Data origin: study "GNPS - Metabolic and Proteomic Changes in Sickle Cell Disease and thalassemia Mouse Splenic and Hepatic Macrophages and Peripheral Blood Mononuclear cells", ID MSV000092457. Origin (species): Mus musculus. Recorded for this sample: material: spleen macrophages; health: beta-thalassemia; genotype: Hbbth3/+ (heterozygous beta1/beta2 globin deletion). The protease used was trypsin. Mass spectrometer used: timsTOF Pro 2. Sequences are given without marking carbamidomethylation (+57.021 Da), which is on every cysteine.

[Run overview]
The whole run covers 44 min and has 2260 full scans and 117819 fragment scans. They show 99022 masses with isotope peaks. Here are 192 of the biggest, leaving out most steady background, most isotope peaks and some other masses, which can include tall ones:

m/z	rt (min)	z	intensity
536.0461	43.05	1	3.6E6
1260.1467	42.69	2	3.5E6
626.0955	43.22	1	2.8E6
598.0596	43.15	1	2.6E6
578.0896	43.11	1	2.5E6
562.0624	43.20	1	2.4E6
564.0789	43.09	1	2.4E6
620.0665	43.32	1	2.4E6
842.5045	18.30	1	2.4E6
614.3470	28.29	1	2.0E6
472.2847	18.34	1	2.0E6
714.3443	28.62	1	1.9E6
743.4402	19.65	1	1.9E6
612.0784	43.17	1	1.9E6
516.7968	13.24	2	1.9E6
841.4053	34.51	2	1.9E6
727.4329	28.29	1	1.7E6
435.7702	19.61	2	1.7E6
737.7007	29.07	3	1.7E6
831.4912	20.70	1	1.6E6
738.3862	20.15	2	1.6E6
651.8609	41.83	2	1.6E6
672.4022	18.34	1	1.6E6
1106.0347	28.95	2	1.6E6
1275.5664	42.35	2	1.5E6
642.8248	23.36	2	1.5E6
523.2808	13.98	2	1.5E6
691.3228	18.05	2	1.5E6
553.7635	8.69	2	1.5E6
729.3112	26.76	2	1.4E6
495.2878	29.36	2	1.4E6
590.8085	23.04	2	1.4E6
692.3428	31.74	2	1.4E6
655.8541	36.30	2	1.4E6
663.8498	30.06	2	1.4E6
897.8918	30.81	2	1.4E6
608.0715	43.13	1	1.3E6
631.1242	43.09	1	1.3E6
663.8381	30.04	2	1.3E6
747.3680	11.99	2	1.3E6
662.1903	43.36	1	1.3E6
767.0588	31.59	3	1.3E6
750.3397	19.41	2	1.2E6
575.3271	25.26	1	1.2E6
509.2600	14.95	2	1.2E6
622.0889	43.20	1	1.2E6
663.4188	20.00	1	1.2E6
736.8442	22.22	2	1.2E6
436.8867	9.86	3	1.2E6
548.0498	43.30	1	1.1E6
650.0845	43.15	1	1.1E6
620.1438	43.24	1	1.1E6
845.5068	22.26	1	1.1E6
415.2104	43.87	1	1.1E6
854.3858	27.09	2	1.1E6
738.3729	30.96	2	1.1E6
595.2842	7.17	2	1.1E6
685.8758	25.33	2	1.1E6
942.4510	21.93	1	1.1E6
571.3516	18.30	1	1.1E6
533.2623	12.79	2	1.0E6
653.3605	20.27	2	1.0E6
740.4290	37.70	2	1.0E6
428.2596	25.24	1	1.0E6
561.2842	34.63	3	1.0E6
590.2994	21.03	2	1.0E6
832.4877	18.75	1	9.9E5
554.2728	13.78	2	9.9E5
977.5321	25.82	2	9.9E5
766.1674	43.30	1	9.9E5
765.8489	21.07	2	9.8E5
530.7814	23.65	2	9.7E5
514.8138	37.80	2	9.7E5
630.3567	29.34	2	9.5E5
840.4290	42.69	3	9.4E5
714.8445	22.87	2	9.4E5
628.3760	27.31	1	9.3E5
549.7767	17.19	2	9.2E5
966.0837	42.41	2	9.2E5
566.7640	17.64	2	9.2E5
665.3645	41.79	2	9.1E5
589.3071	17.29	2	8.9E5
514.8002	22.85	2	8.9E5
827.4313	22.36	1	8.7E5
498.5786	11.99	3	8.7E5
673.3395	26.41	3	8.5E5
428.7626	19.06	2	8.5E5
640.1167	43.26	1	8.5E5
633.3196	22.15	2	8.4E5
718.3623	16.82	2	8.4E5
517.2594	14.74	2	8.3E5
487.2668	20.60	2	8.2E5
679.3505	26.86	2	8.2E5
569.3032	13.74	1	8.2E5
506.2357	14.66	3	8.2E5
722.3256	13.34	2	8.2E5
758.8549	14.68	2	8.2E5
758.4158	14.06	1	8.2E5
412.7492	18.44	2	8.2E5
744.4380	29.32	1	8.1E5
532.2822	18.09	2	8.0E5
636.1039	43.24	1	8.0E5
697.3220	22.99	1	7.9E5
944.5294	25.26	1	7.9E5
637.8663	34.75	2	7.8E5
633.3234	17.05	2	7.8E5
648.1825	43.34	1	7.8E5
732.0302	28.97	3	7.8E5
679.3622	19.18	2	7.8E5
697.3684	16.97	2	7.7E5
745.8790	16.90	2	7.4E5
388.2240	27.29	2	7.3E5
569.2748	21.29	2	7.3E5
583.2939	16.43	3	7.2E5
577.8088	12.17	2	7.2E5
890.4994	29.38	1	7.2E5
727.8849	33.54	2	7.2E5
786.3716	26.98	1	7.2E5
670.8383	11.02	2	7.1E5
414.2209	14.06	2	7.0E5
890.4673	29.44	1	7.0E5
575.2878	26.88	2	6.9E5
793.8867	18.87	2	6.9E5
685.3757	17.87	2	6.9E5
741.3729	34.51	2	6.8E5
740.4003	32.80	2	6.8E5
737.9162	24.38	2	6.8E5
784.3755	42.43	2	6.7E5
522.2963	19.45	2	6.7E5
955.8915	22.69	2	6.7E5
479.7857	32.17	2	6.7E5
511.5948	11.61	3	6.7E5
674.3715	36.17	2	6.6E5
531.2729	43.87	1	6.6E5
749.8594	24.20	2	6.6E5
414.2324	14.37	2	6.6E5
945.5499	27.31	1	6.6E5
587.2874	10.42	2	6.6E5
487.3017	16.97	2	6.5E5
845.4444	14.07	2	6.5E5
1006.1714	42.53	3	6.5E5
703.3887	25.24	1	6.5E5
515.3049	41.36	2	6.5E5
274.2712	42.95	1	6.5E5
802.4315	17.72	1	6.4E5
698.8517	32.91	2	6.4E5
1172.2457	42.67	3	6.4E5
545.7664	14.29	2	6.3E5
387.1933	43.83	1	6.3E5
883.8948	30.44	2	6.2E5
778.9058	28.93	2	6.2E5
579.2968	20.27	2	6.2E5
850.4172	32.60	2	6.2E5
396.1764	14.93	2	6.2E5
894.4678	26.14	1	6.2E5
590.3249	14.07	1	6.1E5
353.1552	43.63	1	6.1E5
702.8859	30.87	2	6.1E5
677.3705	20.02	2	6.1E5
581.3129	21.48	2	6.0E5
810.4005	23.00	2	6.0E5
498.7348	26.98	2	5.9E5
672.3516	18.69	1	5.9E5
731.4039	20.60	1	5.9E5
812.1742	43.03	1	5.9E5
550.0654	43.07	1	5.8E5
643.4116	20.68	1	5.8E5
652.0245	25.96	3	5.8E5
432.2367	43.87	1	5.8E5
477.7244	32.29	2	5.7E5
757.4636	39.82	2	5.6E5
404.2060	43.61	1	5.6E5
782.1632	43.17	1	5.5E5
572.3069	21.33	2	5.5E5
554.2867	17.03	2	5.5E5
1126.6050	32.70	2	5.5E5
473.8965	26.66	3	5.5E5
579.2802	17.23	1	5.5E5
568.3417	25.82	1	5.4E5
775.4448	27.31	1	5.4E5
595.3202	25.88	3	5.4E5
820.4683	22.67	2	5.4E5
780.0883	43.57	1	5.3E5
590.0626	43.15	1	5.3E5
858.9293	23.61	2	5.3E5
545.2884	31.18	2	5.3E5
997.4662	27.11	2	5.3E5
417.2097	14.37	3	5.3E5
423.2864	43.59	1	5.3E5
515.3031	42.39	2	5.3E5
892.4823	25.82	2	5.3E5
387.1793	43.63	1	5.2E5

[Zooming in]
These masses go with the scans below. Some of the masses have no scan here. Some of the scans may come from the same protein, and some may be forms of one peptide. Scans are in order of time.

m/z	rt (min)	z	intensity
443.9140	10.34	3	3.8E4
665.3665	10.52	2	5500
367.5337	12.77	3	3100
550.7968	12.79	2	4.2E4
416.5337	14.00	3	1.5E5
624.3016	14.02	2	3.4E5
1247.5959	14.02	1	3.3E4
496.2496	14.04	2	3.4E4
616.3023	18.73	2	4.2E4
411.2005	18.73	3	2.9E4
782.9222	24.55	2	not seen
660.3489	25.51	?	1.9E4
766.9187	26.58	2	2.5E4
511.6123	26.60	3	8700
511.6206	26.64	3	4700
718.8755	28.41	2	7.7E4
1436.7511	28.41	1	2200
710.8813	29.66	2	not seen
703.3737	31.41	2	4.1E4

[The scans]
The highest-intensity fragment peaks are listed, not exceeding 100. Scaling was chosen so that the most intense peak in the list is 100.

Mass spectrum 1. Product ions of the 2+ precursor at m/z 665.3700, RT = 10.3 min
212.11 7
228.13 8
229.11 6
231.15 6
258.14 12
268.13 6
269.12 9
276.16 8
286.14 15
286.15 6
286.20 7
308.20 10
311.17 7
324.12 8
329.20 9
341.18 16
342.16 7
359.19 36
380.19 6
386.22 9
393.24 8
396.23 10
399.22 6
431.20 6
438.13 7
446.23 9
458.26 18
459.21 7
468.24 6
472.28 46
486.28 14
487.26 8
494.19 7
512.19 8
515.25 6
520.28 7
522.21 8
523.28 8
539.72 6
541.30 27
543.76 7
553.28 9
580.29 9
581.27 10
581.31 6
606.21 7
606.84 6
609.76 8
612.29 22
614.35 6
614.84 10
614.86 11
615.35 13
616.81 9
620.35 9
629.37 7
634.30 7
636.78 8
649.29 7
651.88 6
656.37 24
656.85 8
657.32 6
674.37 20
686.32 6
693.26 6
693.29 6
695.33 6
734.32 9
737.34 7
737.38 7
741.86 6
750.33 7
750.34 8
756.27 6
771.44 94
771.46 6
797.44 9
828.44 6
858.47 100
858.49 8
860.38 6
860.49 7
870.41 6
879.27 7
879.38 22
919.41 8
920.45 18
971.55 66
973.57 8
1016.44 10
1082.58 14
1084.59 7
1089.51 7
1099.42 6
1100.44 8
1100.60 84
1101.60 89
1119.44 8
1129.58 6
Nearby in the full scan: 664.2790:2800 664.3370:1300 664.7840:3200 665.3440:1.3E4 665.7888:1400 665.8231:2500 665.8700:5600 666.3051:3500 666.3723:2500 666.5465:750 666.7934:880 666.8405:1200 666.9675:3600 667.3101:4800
Assignments:
674.37  y5
771.44  y6 +P
386.22  y6(2+)
858.47  y7 +S
971.55  y8 +L
486.28  y8(2+)
1100.60  y9 +E
614.84  y10(2+) +K
359.19  b3 +TKE
472.28  b4 +L
656.37  b6 +SP
286.15  y2-18
1082.58  y9-18
341.18  b3-18
342.16  b3-17
541.30  b5-18
656.85  precursor-17(2+)
258.14  int. KE
458.26  int. KELS
1101.60  y9 M+1
Potential peptides:
- TKELSPELKER (confidence 0.99)
Protein: Neutrophil gelatinase-associated lipocalin (Lcn2, P11672)

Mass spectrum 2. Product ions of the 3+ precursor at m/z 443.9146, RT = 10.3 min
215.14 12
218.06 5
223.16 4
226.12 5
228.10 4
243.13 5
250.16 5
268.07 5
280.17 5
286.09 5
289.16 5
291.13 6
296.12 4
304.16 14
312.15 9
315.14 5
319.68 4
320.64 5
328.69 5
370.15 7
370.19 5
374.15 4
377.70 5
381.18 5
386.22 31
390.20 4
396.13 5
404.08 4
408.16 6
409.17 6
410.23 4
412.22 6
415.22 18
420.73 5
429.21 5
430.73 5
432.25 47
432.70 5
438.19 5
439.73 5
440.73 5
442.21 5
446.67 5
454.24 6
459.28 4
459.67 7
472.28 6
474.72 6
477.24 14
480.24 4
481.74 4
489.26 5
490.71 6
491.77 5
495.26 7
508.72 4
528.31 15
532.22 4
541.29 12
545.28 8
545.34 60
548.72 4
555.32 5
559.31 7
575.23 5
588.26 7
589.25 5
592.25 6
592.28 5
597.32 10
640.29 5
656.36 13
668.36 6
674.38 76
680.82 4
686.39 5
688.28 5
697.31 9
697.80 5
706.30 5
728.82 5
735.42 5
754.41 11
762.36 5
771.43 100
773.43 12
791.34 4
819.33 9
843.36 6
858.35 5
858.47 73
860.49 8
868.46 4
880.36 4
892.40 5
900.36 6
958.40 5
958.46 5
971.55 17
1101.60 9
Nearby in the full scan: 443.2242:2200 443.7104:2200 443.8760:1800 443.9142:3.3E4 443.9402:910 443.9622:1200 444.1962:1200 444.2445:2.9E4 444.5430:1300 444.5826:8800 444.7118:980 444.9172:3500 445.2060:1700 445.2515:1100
Same neutral mass as scan 1, in a different charge state and at about the same time. The peaks in common include scan 1's b4, b6, y5, y6, y6(2+), y7 and y8.
Assignments:
304.16  y2 +ER
432.25  y3 +K
545.34  y4 +L
674.38  y5 +E
771.43  y6 +P
386.22  y6(2+)
858.47  y7 +S
971.55  y8 +L
472.28  b4
559.31  b5 +S
656.36  b6 +P
328.69  b6(2+)
415.22  y3-17
528.31  y4-17
754.41  y6-17
377.70  y6-17(2+)
420.73  y7-18(2+)
541.29  b5-18
319.68  b6-18(2+)
215.14  int. EL-28
243.13  int. EL
Potential peptides:
- TKELSPELKER (confidence 0.99)
Protein: Neutrophil gelatinase-associated lipocalin (Lcn2, P11672)

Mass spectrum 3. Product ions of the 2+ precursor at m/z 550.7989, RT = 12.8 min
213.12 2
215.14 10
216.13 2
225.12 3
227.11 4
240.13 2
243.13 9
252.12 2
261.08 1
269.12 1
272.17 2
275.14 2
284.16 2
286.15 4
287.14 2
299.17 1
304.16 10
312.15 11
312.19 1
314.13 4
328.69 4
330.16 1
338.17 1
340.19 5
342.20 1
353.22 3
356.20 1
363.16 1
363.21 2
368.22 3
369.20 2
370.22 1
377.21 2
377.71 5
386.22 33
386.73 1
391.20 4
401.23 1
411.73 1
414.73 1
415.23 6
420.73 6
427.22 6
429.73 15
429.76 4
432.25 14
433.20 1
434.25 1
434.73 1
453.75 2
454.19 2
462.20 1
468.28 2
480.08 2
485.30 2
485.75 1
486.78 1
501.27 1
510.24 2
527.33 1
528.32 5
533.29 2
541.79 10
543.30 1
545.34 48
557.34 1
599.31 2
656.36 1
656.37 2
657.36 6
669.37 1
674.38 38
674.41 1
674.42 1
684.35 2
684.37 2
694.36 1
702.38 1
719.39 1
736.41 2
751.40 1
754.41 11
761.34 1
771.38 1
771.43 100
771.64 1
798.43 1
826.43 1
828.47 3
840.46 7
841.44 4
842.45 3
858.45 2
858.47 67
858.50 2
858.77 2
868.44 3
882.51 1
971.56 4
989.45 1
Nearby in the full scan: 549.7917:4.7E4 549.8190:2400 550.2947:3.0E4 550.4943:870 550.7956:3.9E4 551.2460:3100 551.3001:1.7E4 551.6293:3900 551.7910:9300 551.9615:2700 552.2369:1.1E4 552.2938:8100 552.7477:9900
Compared with scan 2, the neutral mass is about 229.14 Da lighter. Recurring here: that scan's y2, y3, y4, y5, y6, y6(2+), y7 and y8. Moved by the same mass: scan 2's b4 to 243.13 (b2 here), b6 to 427.22 (b4 here).
Assignments:
304.16  y2 +ER
432.25  y3 +K
545.34  y4 +L
674.38  y5 +E
771.43  y6 +P
386.22  y6(2+)
858.47  y7 +S
429.73  y7(2+)
971.56  y8 +L
243.13  b2 +EL
330.16  b3 +S
427.22  b4 +P
286.15  y2-18
415.23  y3-17
527.33  y4-18
528.32  y4-17
656.37  y5-18
657.36  y5-17
328.69  y5-18(2+)
754.41  y6-17
377.21  y6-18(2+)
377.71  y6-17(2+)
840.46  y7-18
841.44  y7-17
420.73  y7-18(2+)
225.12  b2-18
312.15  b3-18
215.14  a2
541.79  precursor-18(2+)
314.13  int. SPE
468.28  int. PELK
Potential peptides:
- ELSPELKER (confidence 0.99)
Protein: Neutrophil gelatinase-associated lipocalin (Lcn2, P11672)

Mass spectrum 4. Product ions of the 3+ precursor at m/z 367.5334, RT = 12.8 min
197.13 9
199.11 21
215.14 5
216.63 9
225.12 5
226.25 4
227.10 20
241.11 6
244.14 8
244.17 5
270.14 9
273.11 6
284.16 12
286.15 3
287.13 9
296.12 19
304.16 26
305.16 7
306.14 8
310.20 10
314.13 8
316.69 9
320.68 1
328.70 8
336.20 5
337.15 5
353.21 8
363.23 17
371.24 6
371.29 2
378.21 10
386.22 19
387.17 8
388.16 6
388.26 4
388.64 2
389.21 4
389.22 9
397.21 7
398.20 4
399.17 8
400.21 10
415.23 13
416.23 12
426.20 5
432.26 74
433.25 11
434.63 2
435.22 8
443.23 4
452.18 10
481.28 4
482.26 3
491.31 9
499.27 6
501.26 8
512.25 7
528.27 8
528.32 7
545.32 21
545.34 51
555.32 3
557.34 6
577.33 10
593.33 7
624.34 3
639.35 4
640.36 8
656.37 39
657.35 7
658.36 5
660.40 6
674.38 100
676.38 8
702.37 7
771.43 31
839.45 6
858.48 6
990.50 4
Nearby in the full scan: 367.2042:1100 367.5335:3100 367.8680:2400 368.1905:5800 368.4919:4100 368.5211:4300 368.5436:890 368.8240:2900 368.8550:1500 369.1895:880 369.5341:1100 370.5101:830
Same neutral mass as scan 3, in a different charge state and at about the same time. Recurring here: that scan's y2, y3, y4, y5, y6 and y6(2+).
Assignments:
304.16  y2 +ER
432.26  y3 +K
216.63  y3(2+)
545.34  y4 +L
674.38  y5 +E
771.43  y6 +P
386.22  y6(2+)
286.15  y2-18
415.23  y3-17
528.32  y4-17
656.37  y5-18
657.35  y5-17
225.12  b2-18
215.14  a2
199.11  int. PE-28
227.10  int. PE
Potential peptides:
- ELSPELKER (confidence 0.99)
Protein: Neutrophil gelatinase-associated lipocalin (Lcn2, P11672)

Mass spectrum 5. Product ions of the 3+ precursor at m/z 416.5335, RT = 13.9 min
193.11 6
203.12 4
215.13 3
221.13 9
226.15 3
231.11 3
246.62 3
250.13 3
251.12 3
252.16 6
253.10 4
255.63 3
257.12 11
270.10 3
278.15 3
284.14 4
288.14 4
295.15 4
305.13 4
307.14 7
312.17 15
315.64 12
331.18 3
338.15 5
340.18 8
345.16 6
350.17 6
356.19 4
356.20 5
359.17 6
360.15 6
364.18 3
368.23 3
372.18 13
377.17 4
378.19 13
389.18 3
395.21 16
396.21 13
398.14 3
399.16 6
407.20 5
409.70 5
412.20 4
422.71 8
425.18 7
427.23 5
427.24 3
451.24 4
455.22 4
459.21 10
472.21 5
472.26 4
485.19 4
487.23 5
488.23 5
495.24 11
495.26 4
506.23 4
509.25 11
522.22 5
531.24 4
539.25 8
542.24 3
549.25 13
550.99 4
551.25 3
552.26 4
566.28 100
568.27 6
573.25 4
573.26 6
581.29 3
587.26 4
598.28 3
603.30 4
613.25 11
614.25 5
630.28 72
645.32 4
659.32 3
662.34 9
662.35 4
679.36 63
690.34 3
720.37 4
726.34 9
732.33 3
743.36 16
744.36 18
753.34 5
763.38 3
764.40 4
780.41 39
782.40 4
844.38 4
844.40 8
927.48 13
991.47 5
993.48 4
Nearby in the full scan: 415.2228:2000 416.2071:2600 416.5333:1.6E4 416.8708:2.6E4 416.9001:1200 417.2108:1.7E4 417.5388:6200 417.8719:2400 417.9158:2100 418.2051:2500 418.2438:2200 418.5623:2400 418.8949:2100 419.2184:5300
Assignments:
312.17  y2 +HR
459.21  y3 +M(+15.99)
573.25  y4 +N
630.28  y5 +G
315.64  y5(2+)
743.36  y6 +L
372.18  y6(2+)
844.40  y7 +T
422.71  y7(2+)
991.47  y8 +F
257.12  b3 +AGQ
295.15  y2-17
395.21  y3-64
509.25  y4-64
566.28  y5-64
613.25  y5-17
679.36  y6-64
726.34  y6-17
340.18  y6-64(2+)
927.48  y8-64
551.25  y9-18(2+)
487.23  b5-18
Potential peptides:
- AGQFTLGNM(+15.99)HR (confidence 0.99)
Protein: Neutrophil gelatinase-associated lipocalin (Lcn2, P11672)

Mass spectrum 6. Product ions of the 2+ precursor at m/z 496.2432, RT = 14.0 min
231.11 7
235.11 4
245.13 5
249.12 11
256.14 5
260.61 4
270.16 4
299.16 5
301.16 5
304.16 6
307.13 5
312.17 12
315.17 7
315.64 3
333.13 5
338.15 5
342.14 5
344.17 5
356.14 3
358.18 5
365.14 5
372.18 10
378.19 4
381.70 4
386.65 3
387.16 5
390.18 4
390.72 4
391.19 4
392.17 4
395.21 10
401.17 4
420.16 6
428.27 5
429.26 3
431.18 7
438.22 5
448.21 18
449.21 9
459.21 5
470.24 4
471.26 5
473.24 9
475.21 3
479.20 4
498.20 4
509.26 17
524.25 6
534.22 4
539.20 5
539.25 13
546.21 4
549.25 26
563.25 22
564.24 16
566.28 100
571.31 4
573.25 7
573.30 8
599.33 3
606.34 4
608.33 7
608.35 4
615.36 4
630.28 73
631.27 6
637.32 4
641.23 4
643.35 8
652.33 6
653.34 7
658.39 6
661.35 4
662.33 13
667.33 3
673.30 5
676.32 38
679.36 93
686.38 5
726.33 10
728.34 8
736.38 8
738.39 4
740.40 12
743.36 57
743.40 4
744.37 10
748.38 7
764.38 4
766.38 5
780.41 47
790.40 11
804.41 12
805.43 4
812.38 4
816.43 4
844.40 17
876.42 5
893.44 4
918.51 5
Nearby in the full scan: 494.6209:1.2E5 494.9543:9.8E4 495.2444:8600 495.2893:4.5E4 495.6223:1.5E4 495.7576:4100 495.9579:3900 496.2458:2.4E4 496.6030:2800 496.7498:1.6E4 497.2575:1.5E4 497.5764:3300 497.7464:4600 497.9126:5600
Relative to scan 5, the neutral mass is about 256.11 Da lighter. The peaks in common include that scan's y2, y3, y4, y5, y5(2+), y6, y6(2+) and y7.
Assignments:
312.17  y2 +HR
459.21  y3 +M(+15.99)
573.25  y4 +N
630.28  y5 +G
315.64  y5(2+)
743.36  y6 +L
372.18  y6(2+)
844.40  y7 +T
249.12  b2 +FT
395.21  y3-64
509.26  y4-64
566.28  y5-64
307.13  y5-17(2+)
679.36  y6-64
726.33  y6-17
780.41  y7-64
231.11  b2-18
Potential peptides:
- FTLGNM(+15.99)HR (confidence 0.99)
Protein: Neutrophil gelatinase-associated lipocalin (Lcn2, P11672)

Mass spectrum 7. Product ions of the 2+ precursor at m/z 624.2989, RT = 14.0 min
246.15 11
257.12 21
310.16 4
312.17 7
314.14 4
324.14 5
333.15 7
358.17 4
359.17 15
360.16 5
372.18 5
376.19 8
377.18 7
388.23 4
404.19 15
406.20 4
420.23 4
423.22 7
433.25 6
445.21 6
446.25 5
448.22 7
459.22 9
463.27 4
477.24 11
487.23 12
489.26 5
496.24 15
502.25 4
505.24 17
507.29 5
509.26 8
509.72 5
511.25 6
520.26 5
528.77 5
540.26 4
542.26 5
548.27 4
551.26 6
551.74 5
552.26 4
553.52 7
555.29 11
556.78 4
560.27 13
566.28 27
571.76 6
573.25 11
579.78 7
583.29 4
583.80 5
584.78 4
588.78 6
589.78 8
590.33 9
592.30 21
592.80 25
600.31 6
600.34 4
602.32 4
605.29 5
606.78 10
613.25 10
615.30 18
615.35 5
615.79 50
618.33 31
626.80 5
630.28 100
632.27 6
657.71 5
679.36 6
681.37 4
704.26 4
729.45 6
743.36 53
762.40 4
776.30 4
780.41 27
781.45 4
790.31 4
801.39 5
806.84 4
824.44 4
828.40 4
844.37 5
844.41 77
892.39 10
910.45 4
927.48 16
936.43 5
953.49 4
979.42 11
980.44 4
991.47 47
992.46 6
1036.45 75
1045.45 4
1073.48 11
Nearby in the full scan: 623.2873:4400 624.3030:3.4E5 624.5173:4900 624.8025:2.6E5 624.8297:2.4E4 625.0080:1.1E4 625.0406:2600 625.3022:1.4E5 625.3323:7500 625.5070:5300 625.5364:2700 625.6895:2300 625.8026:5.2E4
Same neutral mass as scan 5, at another charge and at about the same time. Recurring here: that scan's y2, y3, y4, y5, y6, y6(2+), y7 and y8.
Assignments:
312.17  y2 +HR
459.22  y3 +M(+15.99)
573.25  y4 +N
630.28  y5 +G
743.36  y6 +L
372.18  y6(2+)
844.41  y7 +T
991.47  y8 +F
496.24  y8(2+)
560.27  y9(2+) +Q
588.78  y10(2+) +G
257.12  b3 +AGQ
404.19  b4 +F
505.24  b5 +T
618.33  b6 +L
936.43  b9 +GNM(+15.99)
1073.48  b10 +H
509.26  y4-64
566.28  y5-64
613.25  y5-17
679.36  y6-64
780.41  y7-64
927.48  y8-64
551.26  y9-18(2+)
556.78  y10-64(2+)
579.78  y10-18(2+)
487.23  b5-18
600.31  b6-18
376.19  a4
477.24  a5
592.30  precursor-64(2+)
615.30  precursor-18(2+)
615.79  precursor-17(2+)
592.80  precursor-64(2+) M+1
Potential peptides:
- AGQFTLGNM(+15.99)HR (confidence 0.99)
Protein: Neutrophil gelatinase-associated lipocalin (Lcn2, P11672)

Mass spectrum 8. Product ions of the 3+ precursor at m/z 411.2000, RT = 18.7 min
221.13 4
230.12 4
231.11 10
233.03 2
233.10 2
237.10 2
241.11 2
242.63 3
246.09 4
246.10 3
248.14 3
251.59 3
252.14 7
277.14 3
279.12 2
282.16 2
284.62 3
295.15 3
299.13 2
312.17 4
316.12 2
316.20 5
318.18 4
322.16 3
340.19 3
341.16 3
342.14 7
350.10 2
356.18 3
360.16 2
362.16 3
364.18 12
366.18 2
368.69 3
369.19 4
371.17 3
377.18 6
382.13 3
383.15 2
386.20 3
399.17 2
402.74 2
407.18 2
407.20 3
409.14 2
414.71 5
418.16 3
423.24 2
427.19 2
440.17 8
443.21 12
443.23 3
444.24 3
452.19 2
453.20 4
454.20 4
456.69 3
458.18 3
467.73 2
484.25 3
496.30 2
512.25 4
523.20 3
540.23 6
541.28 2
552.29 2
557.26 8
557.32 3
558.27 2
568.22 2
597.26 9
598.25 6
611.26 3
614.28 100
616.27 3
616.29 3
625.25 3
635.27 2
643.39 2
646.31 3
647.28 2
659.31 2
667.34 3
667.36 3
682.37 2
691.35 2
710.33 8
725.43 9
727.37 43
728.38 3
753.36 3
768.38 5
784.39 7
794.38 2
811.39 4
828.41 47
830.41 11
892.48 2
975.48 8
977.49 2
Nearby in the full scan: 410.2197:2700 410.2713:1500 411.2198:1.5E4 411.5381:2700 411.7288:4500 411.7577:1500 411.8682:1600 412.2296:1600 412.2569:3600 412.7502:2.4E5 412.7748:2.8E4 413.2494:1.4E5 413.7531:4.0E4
Relative to scan 5, the neutral mass is about 16.00 Da lighter. Shared peaks include scan 5's y2. Moved by the same mass, divided by the ion's charge: scan 5's y3 to 443.21, y4 to 557.26, y5 to 614.28, y6 to 727.37, y6(2+) to 364.18.
Assignments:
312.17  y2 +HR
443.21  y3 +M
557.26  y4 +N
614.28  y5 +G
727.37  y6 +L
364.18  y6(2+)
828.41  y7 +T
414.71  y7(2+)
975.48  y8 +F
295.15  y2-17
540.23  y4-17
597.26  y5-17
299.13  y5-17(2+)
710.33  y6-17
811.39  y7-17
377.18  int. QFT
386.20  int. TLGN
440.17  int. GNMH
Potential peptides:
- AGQFTLGNMHR (confidence 0.99)
Protein: Neutrophil gelatinase-associated lipocalin (Lcn2, P11672)

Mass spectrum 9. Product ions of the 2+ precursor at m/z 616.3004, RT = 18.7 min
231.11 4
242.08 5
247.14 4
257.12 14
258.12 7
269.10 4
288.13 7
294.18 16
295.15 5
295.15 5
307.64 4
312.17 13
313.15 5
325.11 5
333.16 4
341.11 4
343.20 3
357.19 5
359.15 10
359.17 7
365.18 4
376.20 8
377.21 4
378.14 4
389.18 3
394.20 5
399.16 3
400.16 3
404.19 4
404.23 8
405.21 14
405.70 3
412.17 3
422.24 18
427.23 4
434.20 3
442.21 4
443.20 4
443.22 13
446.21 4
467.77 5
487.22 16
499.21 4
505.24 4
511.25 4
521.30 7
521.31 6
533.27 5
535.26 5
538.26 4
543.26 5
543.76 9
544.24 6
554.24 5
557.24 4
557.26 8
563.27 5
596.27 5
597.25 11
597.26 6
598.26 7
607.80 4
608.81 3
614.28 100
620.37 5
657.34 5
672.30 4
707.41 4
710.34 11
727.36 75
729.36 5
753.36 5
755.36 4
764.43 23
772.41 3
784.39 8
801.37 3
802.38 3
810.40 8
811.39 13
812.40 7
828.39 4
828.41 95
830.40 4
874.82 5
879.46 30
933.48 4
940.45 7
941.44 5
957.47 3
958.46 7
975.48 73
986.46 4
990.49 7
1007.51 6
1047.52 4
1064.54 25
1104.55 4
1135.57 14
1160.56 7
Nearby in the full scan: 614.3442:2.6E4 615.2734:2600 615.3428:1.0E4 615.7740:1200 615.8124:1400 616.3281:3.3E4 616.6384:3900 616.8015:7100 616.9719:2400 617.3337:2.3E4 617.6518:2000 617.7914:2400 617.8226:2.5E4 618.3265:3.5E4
Same neutral mass as scan 8, at another charge and at about the same time. Shared peaks include scan 8's y2, y3, y4, y5, y6, y7 and y8.
Assignments:
312.17  y2 +HR
443.22  y3 +M
557.26  y4 +N
614.28  y5 +G
307.64  y5(2+)
727.36  y6 +L
828.41  y7 +T
975.48  y8 +F
1160.56  y10 +GQ
257.12  b3 +AGQ
404.19  b4 +F
505.24  b5 +T
295.15  y2-17
597.26  y5-17
710.34  y6-17
810.40  y7-18
811.39  y7-17
405.70  y7-18(2+)
957.47  y8-18
958.46  y8-17
543.26  y9-18(2+)
543.76  y9-17(2+)
487.22  b5-18
657.34  b7-18
376.20  a4
607.80  precursor-17(2+)
333.16  int. GQF
434.20  int. GQFT
Potential peptides:
- AGQFTLGNMHR (confidence 0.99)
Protein: Neutrophil gelatinase-associated lipocalin (Lcn2, P11672)

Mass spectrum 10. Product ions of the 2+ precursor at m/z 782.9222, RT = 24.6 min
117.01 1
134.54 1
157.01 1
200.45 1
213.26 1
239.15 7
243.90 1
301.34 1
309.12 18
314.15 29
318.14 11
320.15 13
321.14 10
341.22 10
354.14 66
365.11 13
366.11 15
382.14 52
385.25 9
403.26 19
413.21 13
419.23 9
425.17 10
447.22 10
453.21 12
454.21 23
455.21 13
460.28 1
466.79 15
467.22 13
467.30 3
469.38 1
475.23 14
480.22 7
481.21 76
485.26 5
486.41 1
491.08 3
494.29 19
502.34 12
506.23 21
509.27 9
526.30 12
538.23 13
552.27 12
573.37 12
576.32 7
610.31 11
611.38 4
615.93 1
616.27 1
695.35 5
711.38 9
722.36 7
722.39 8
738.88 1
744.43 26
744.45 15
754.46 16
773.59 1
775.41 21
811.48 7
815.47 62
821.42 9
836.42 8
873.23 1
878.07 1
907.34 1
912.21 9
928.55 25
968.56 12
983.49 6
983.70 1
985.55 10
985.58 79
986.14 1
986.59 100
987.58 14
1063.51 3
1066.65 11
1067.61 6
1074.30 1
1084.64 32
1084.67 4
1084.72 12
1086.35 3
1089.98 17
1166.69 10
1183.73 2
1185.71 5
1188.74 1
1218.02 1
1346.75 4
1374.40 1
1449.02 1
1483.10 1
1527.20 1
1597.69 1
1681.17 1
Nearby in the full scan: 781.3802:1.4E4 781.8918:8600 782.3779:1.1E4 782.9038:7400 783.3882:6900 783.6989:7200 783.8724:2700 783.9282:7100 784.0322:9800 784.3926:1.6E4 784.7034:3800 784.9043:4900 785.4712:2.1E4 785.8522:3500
Assignments:
403.26  y3 +QKK
502.34  y4 +V
573.37  y5 +A
744.43  y7 +GN
815.47  y8 +A
928.55  y9 +L
985.58  y10 +G
1084.64  y11 +V
1183.73  y12 +V
382.14  b2 +W(+31.99)Y
481.21  b3 +V
821.42  b7
1063.51  b10 +GNA
968.56  y10-17
1067.61  y11-17
1166.69  y12-17
354.14  a2
453.21  a3
314.15  int. AGNA
341.22  int. VGLA
413.21  int. NAVQ
419.23  int. YVVG
Potential peptides:
- W(+31.99)YVVGLAGNAVQKK (confidence 0.85)
- another sequence or form (confidence 0.15)
Protein: Neutrophil gelatinase-associated lipocalin (Lcn2, P11672)

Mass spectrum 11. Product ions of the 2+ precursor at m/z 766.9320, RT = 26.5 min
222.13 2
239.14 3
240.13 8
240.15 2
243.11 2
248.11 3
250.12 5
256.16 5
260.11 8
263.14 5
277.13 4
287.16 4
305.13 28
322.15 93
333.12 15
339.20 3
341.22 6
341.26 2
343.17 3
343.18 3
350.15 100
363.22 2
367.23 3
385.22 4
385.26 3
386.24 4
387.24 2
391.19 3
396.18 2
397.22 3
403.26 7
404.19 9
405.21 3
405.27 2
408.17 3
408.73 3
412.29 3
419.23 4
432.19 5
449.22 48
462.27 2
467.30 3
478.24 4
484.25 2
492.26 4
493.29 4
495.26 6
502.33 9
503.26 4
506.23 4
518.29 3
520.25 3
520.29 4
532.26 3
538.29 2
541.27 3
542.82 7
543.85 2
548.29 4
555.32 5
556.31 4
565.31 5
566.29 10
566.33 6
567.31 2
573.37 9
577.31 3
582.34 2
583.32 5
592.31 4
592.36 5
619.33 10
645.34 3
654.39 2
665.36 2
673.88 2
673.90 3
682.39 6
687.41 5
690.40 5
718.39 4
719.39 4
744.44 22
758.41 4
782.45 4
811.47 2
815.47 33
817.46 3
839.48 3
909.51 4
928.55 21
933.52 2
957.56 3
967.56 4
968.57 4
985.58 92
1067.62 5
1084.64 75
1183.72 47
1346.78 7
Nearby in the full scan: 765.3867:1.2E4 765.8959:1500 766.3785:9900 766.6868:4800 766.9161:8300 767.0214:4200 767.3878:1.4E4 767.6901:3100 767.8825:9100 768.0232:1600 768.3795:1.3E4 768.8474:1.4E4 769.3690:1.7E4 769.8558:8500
Compared with scan 10, the neutral mass is about 31.98 Da lighter. Shared peaks include that scan's y4, y5, y7, y8, y9, y10, y11 and y12. Shifted by that mass: scan 10's b2 to 350.15, b3 to 449.22.
Assignments:
403.26  y3 +QKK
502.33  y4 +V
573.37  y5 +A
687.41  y6 +N
744.44  y7 +G
815.47  y8 +A
928.55  y9 +L
985.58  y10 +G
493.29  y10(2+)
1084.64  y11 +V
542.82  y11(2+)
1183.72  y12 +V
592.36  y12(2+)
1346.78  y13 +Y
673.90  y13(2+)
350.15  b2 +WY
449.22  b3 +V
548.29  b4 +V
718.39  b6 +GL
385.26  y3-18
386.24  y3-17
968.57  y10-17
1067.62  y11-17
322.15  a2
520.29  a4
690.40  a6
758.41  precursor-17(2+)
243.11  int. AGN
256.16  int. VVG
263.14  int. YV
341.22  int. VGLA
419.23  int. YVVG
Potential peptides:
- WYVVGLAGNAVQKK (confidence 0.99)
Protein: Neutrophil gelatinase-associated lipocalin (Lcn2, P11672)

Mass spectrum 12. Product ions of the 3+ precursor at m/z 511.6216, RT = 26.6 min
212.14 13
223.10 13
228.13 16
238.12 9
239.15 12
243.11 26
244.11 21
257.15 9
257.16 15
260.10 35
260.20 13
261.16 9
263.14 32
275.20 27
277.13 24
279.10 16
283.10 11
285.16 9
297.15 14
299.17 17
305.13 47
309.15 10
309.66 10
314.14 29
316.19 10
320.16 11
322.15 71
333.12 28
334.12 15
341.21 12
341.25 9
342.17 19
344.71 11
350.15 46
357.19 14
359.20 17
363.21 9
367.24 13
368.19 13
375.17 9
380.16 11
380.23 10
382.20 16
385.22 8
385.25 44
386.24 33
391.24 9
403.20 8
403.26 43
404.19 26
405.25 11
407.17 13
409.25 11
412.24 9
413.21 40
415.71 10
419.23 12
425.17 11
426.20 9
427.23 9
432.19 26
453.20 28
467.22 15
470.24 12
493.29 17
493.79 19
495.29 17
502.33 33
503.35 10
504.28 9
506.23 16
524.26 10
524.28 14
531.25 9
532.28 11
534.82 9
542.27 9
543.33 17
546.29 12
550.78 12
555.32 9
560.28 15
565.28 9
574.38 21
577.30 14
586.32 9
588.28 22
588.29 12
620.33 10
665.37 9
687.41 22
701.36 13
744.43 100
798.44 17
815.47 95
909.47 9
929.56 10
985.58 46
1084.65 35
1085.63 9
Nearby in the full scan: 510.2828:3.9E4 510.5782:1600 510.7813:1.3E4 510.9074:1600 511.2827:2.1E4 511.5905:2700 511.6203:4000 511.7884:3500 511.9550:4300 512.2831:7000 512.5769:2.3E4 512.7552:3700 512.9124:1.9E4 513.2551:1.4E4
The same neutral mass as scan 11, at another charge and at about the same time. Shared peaks include scan 11's y3, y4, y6, y7, y8, y10, y10(2+) and y11.
Assignments:
275.20  y2 +KK
403.26  y3 +Q
502.33  y4 +V
687.41  y6 +NA
744.43  y7 +G
815.47  y8 +A
985.58  y10 +GL
493.29  y10(2+)
1084.65  y11 +V
350.15  b2 +WY
385.25  y3-18
386.24  y3-17
798.44  y8-17
665.37  y13-17(2+)
322.15  a2
243.11  int. AGN
314.14  int. AGNA
342.17  int. GNAV
413.21  int. NAVQ
493.79  y10(2+) M+1
Potential peptides:
- WYVVGLAGNAVQKK (confidence 0.99)
Protein: Neutrophil gelatinase-associated lipocalin (Lcn2, P11672)

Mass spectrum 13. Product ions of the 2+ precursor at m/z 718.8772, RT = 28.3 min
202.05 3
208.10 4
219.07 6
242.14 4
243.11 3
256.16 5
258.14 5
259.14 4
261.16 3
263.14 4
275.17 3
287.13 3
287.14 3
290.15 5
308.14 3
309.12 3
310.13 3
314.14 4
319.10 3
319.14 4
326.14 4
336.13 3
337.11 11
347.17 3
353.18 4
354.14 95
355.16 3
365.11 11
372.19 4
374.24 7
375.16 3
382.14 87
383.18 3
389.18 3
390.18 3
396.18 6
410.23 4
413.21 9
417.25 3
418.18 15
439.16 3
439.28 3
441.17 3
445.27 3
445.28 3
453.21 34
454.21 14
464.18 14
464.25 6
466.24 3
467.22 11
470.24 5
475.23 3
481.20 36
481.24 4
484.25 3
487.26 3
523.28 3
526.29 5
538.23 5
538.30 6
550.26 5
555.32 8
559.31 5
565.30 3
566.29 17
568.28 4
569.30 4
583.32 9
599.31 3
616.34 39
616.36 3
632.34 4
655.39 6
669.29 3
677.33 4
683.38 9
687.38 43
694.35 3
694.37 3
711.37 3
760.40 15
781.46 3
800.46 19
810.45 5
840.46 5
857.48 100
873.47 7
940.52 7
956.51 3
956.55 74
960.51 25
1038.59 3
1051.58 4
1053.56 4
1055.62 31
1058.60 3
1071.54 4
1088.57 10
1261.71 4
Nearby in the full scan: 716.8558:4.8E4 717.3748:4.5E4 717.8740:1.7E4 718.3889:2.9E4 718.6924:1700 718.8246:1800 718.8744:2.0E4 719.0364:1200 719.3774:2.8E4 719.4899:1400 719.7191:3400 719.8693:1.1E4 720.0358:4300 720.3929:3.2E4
Relative to scan 10, this peptide measures about 128.09 Da lighter. The peaks in common include scan 10's b2 and b3. Shifted by that mass: scan 10's y3 to 275.17 (y2 here), y4 to 374.24 (y3 here), y5 to 445.28 (y4 here), y7 to 616.34 (y6 here), y8 to 687.38 (y7 here).
Assignments:
275.17  y2 +QK
374.24  y3 +V
445.28  y4 +A
559.31  y5 +N
616.34  y6 +G
687.38  y7 +A
800.46  y8 +L
857.48  y9 +G
956.55  y10 +V
1055.62  y11 +V
382.14  b2 +W(+31.99)Y
481.20  b3 +V
258.14  y2-17
599.31  y6-17
840.46  y9-17
1038.59  y11-17
354.14  a2
453.21  a3
263.14  int. YV
413.21  int. NAVQ
Potential peptides:
- W(+31.99)YVVGLAGNAVQK (confidence 0.90)
Protein: Neutrophil gelatinase-associated lipocalin (Lcn2, P11672)

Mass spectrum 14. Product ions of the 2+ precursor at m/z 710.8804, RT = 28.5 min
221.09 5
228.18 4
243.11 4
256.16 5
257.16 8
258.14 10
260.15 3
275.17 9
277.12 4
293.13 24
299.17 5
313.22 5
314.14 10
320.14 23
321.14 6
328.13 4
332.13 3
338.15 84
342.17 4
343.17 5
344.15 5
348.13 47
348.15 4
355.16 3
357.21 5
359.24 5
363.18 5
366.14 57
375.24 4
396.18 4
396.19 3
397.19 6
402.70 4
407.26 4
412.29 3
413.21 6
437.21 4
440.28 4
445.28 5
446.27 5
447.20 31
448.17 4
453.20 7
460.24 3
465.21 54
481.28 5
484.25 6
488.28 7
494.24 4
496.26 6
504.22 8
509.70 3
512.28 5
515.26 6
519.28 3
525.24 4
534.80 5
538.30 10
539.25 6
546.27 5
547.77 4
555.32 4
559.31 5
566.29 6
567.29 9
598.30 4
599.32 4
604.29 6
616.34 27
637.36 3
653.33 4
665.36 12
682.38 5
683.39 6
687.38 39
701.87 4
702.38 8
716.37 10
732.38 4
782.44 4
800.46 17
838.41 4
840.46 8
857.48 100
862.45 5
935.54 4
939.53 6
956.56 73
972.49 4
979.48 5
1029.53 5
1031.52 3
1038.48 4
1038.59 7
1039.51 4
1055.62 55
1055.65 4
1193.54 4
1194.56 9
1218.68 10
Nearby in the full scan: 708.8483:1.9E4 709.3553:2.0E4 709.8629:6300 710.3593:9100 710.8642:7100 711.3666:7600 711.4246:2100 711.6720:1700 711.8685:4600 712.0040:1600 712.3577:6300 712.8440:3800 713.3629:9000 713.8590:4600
Relative to scan 13, the neutral mass is about 15.99 Da lighter. Recurring here: that scan's y4, y5, y6, y7, y8, y9, y10 and y11. Shifted by that mass: scan 13's b2 to 366.14, b3 to 465.21.
Assignments:
275.17  y2 +QK
445.28  y4 +AV
559.31  y5 +N
616.34  y6 +G
687.38  y7 +A
800.46  y8 +L
857.48  y9 +G
956.56  y10 +V
1055.62  y11 +V
1218.68  y12 +Y
366.14  b2 +W(+15.99)Y
465.21  b3 +V
862.45  b8
257.16  y2-18
258.14  y2-17
357.21  y3-17
599.32  y6-17
840.46  y9-17
939.53  y10-17
1038.59  y11-17
348.13  b2-18
447.20  b3-18
546.27  b4-18
716.37  b6-18
338.15  a2
437.21  a3
701.87  precursor-18(2+)
702.38  precursor-17(2+)
243.11  int. AGN
256.16  int. VVG
299.17  int. AVQ
314.14  int. AGNA
Potential peptides:
- W(+15.99)YVVGLAGNAVQK (confidence 0.90)
Protein: Neutrophil gelatinase-associated lipocalin (Lcn2, P11672)

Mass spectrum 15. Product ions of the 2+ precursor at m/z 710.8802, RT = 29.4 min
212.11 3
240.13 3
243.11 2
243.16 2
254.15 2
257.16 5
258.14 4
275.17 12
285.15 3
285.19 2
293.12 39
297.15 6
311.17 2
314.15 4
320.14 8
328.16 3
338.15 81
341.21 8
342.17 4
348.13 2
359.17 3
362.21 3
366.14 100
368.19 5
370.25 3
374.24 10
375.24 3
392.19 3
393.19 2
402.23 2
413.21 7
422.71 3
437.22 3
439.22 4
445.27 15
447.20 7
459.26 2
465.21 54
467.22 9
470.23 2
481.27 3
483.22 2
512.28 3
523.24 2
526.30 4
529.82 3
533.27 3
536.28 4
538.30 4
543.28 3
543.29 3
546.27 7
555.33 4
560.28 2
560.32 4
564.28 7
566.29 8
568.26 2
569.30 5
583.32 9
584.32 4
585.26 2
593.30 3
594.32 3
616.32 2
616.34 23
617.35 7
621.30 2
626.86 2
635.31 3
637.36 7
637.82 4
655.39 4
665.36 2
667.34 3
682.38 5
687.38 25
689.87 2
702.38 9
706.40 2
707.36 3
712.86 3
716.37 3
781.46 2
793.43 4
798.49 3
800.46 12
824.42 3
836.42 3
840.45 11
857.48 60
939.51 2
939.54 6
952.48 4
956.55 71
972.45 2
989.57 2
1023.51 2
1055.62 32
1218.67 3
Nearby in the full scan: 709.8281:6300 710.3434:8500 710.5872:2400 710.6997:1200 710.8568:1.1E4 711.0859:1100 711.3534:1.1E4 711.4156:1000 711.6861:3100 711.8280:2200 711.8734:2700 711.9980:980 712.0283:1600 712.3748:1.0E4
Same precursor as scan 14. The peaks in common include scan 14's y4, y6, y7, y8, y9, y10, y11 and y12.
Assignments:
275.17  y2 +QK
374.24  y3 +V
445.27  y4 +A
616.34  y6 +GN
687.38  y7 +A
800.46  y8 +L
857.48  y9 +G
956.55  y10 +V
1055.62  y11 +V
1218.67  y12 +Y
366.14  b2 +W(+15.99)Y
465.21  b3 +V
564.28  b4 +V
621.30  b5 +G
257.16  y2-18
258.14  y2-17
840.45  y9-17
939.54  y10-17
348.13  b2-18
447.20  b3-18
546.27  b4-18
716.37  b6-18
338.15  a2
437.22  a3
536.28  a4
593.30  a5
702.38  precursor-17(2+)
243.11  int. AGN
314.15  int. AGNA
342.17  int. GNAV
413.21  int. NAVQ
Potential peptides:
- W(+15.99)YVVGLAGNAVQK (confidence 0.90)
Protein: Neutrophil gelatinase-associated lipocalin (Lcn2, P11672)

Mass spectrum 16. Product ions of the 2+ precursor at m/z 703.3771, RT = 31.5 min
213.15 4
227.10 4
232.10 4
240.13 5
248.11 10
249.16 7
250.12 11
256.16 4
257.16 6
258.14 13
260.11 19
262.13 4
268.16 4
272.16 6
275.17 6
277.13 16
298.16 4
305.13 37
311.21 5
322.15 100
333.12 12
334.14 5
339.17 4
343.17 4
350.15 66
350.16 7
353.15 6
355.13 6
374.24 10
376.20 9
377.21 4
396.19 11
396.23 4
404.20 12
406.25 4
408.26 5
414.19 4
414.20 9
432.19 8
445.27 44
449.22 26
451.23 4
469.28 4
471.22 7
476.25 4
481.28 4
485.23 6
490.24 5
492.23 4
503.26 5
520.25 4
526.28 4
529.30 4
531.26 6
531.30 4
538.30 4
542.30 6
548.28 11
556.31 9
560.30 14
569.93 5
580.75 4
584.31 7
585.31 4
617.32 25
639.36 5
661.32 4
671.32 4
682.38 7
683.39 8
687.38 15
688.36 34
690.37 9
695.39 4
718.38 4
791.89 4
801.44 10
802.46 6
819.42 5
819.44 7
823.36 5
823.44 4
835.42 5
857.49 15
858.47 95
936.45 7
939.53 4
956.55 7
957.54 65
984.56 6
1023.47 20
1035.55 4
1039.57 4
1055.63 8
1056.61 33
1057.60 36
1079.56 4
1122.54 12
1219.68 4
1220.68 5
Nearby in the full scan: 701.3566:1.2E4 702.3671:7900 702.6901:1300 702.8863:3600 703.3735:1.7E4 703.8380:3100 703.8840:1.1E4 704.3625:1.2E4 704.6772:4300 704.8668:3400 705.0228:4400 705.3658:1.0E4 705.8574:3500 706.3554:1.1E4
Compared with scan 15, this peptide measures about 15.01 Da lighter. Shared peaks include scan 15's y2, y3 and y4.
Assignments:
275.17  y2 +QK
374.24  y3 +V
445.27  y4 +A
560.30  y5 +N(+0.98)
617.32  y6 +G
688.36  y7 +A
801.44  y8 +L
858.47  y9 +G
957.54  y10 +V
1056.61  y11 +V
1219.68  y12 +Y
350.15  b2 +WY
449.22  b3 +V
548.28  b4 +V
718.38  b6 +GL
257.16  y2-18
258.14  y2-17
1039.57  y11-17
322.15  a2
1057.60  y11 M+1
1220.68  y12 M+1
Potential peptides:
- WYVVGLAGN(+0.98)AVQK (confidence 0.99)
Protein: Neutrophil gelatinase-associated lipocalin (Lcn2, P11672)

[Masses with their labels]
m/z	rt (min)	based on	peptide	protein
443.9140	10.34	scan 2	TKELSPELKER	Lcn2
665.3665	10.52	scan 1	TKELSPELKER	Lcn2
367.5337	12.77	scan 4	ELSPELKER	Lcn2
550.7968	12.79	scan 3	ELSPELKER	Lcn2
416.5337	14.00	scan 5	AGQFTLGNM(+15.99)HR	Lcn2
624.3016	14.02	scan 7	AGQFTLGNM(+15.99)HR	Lcn2
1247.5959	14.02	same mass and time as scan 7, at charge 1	AGQFTLGNM(+15.99)HR	Lcn2
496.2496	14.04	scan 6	FTLGNM(+15.99)HR	Lcn2
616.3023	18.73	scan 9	AGQFTLGNMHR	Lcn2
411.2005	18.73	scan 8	AGQFTLGNMHR	Lcn2
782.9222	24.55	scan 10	W(+31.99)YVVGLAGNAVQKK	Lcn2
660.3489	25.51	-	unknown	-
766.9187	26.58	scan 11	WYVVGLAGNAVQKK	Lcn2
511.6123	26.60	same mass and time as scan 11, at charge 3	WYVVGLAGNAVQKK	Lcn2
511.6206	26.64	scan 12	WYVVGLAGNAVQKK	Lcn2
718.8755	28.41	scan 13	W(+31.99)YVVGLAGNAVQK	Lcn2
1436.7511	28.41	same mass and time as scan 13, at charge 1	W(+31.99)YVVGLAGNAVQK	Lcn2
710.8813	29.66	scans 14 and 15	W(+15.99)YVVGLAGNAVQK	Lcn2
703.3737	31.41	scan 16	WYVVGLAGN(+0.98)AVQK	Lcn2

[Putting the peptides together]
- Scans 1, 2, 3, 4, 5, 6, 7, 8, 9, 10, 11, 12, 13, 14, 15 and 16: 6 peptides of Neutrophil gelatinase-associated lipocalin (Lcn2, P11672). These scans cover residues 51-64, 111-121 and 163-173 of its 200 residues.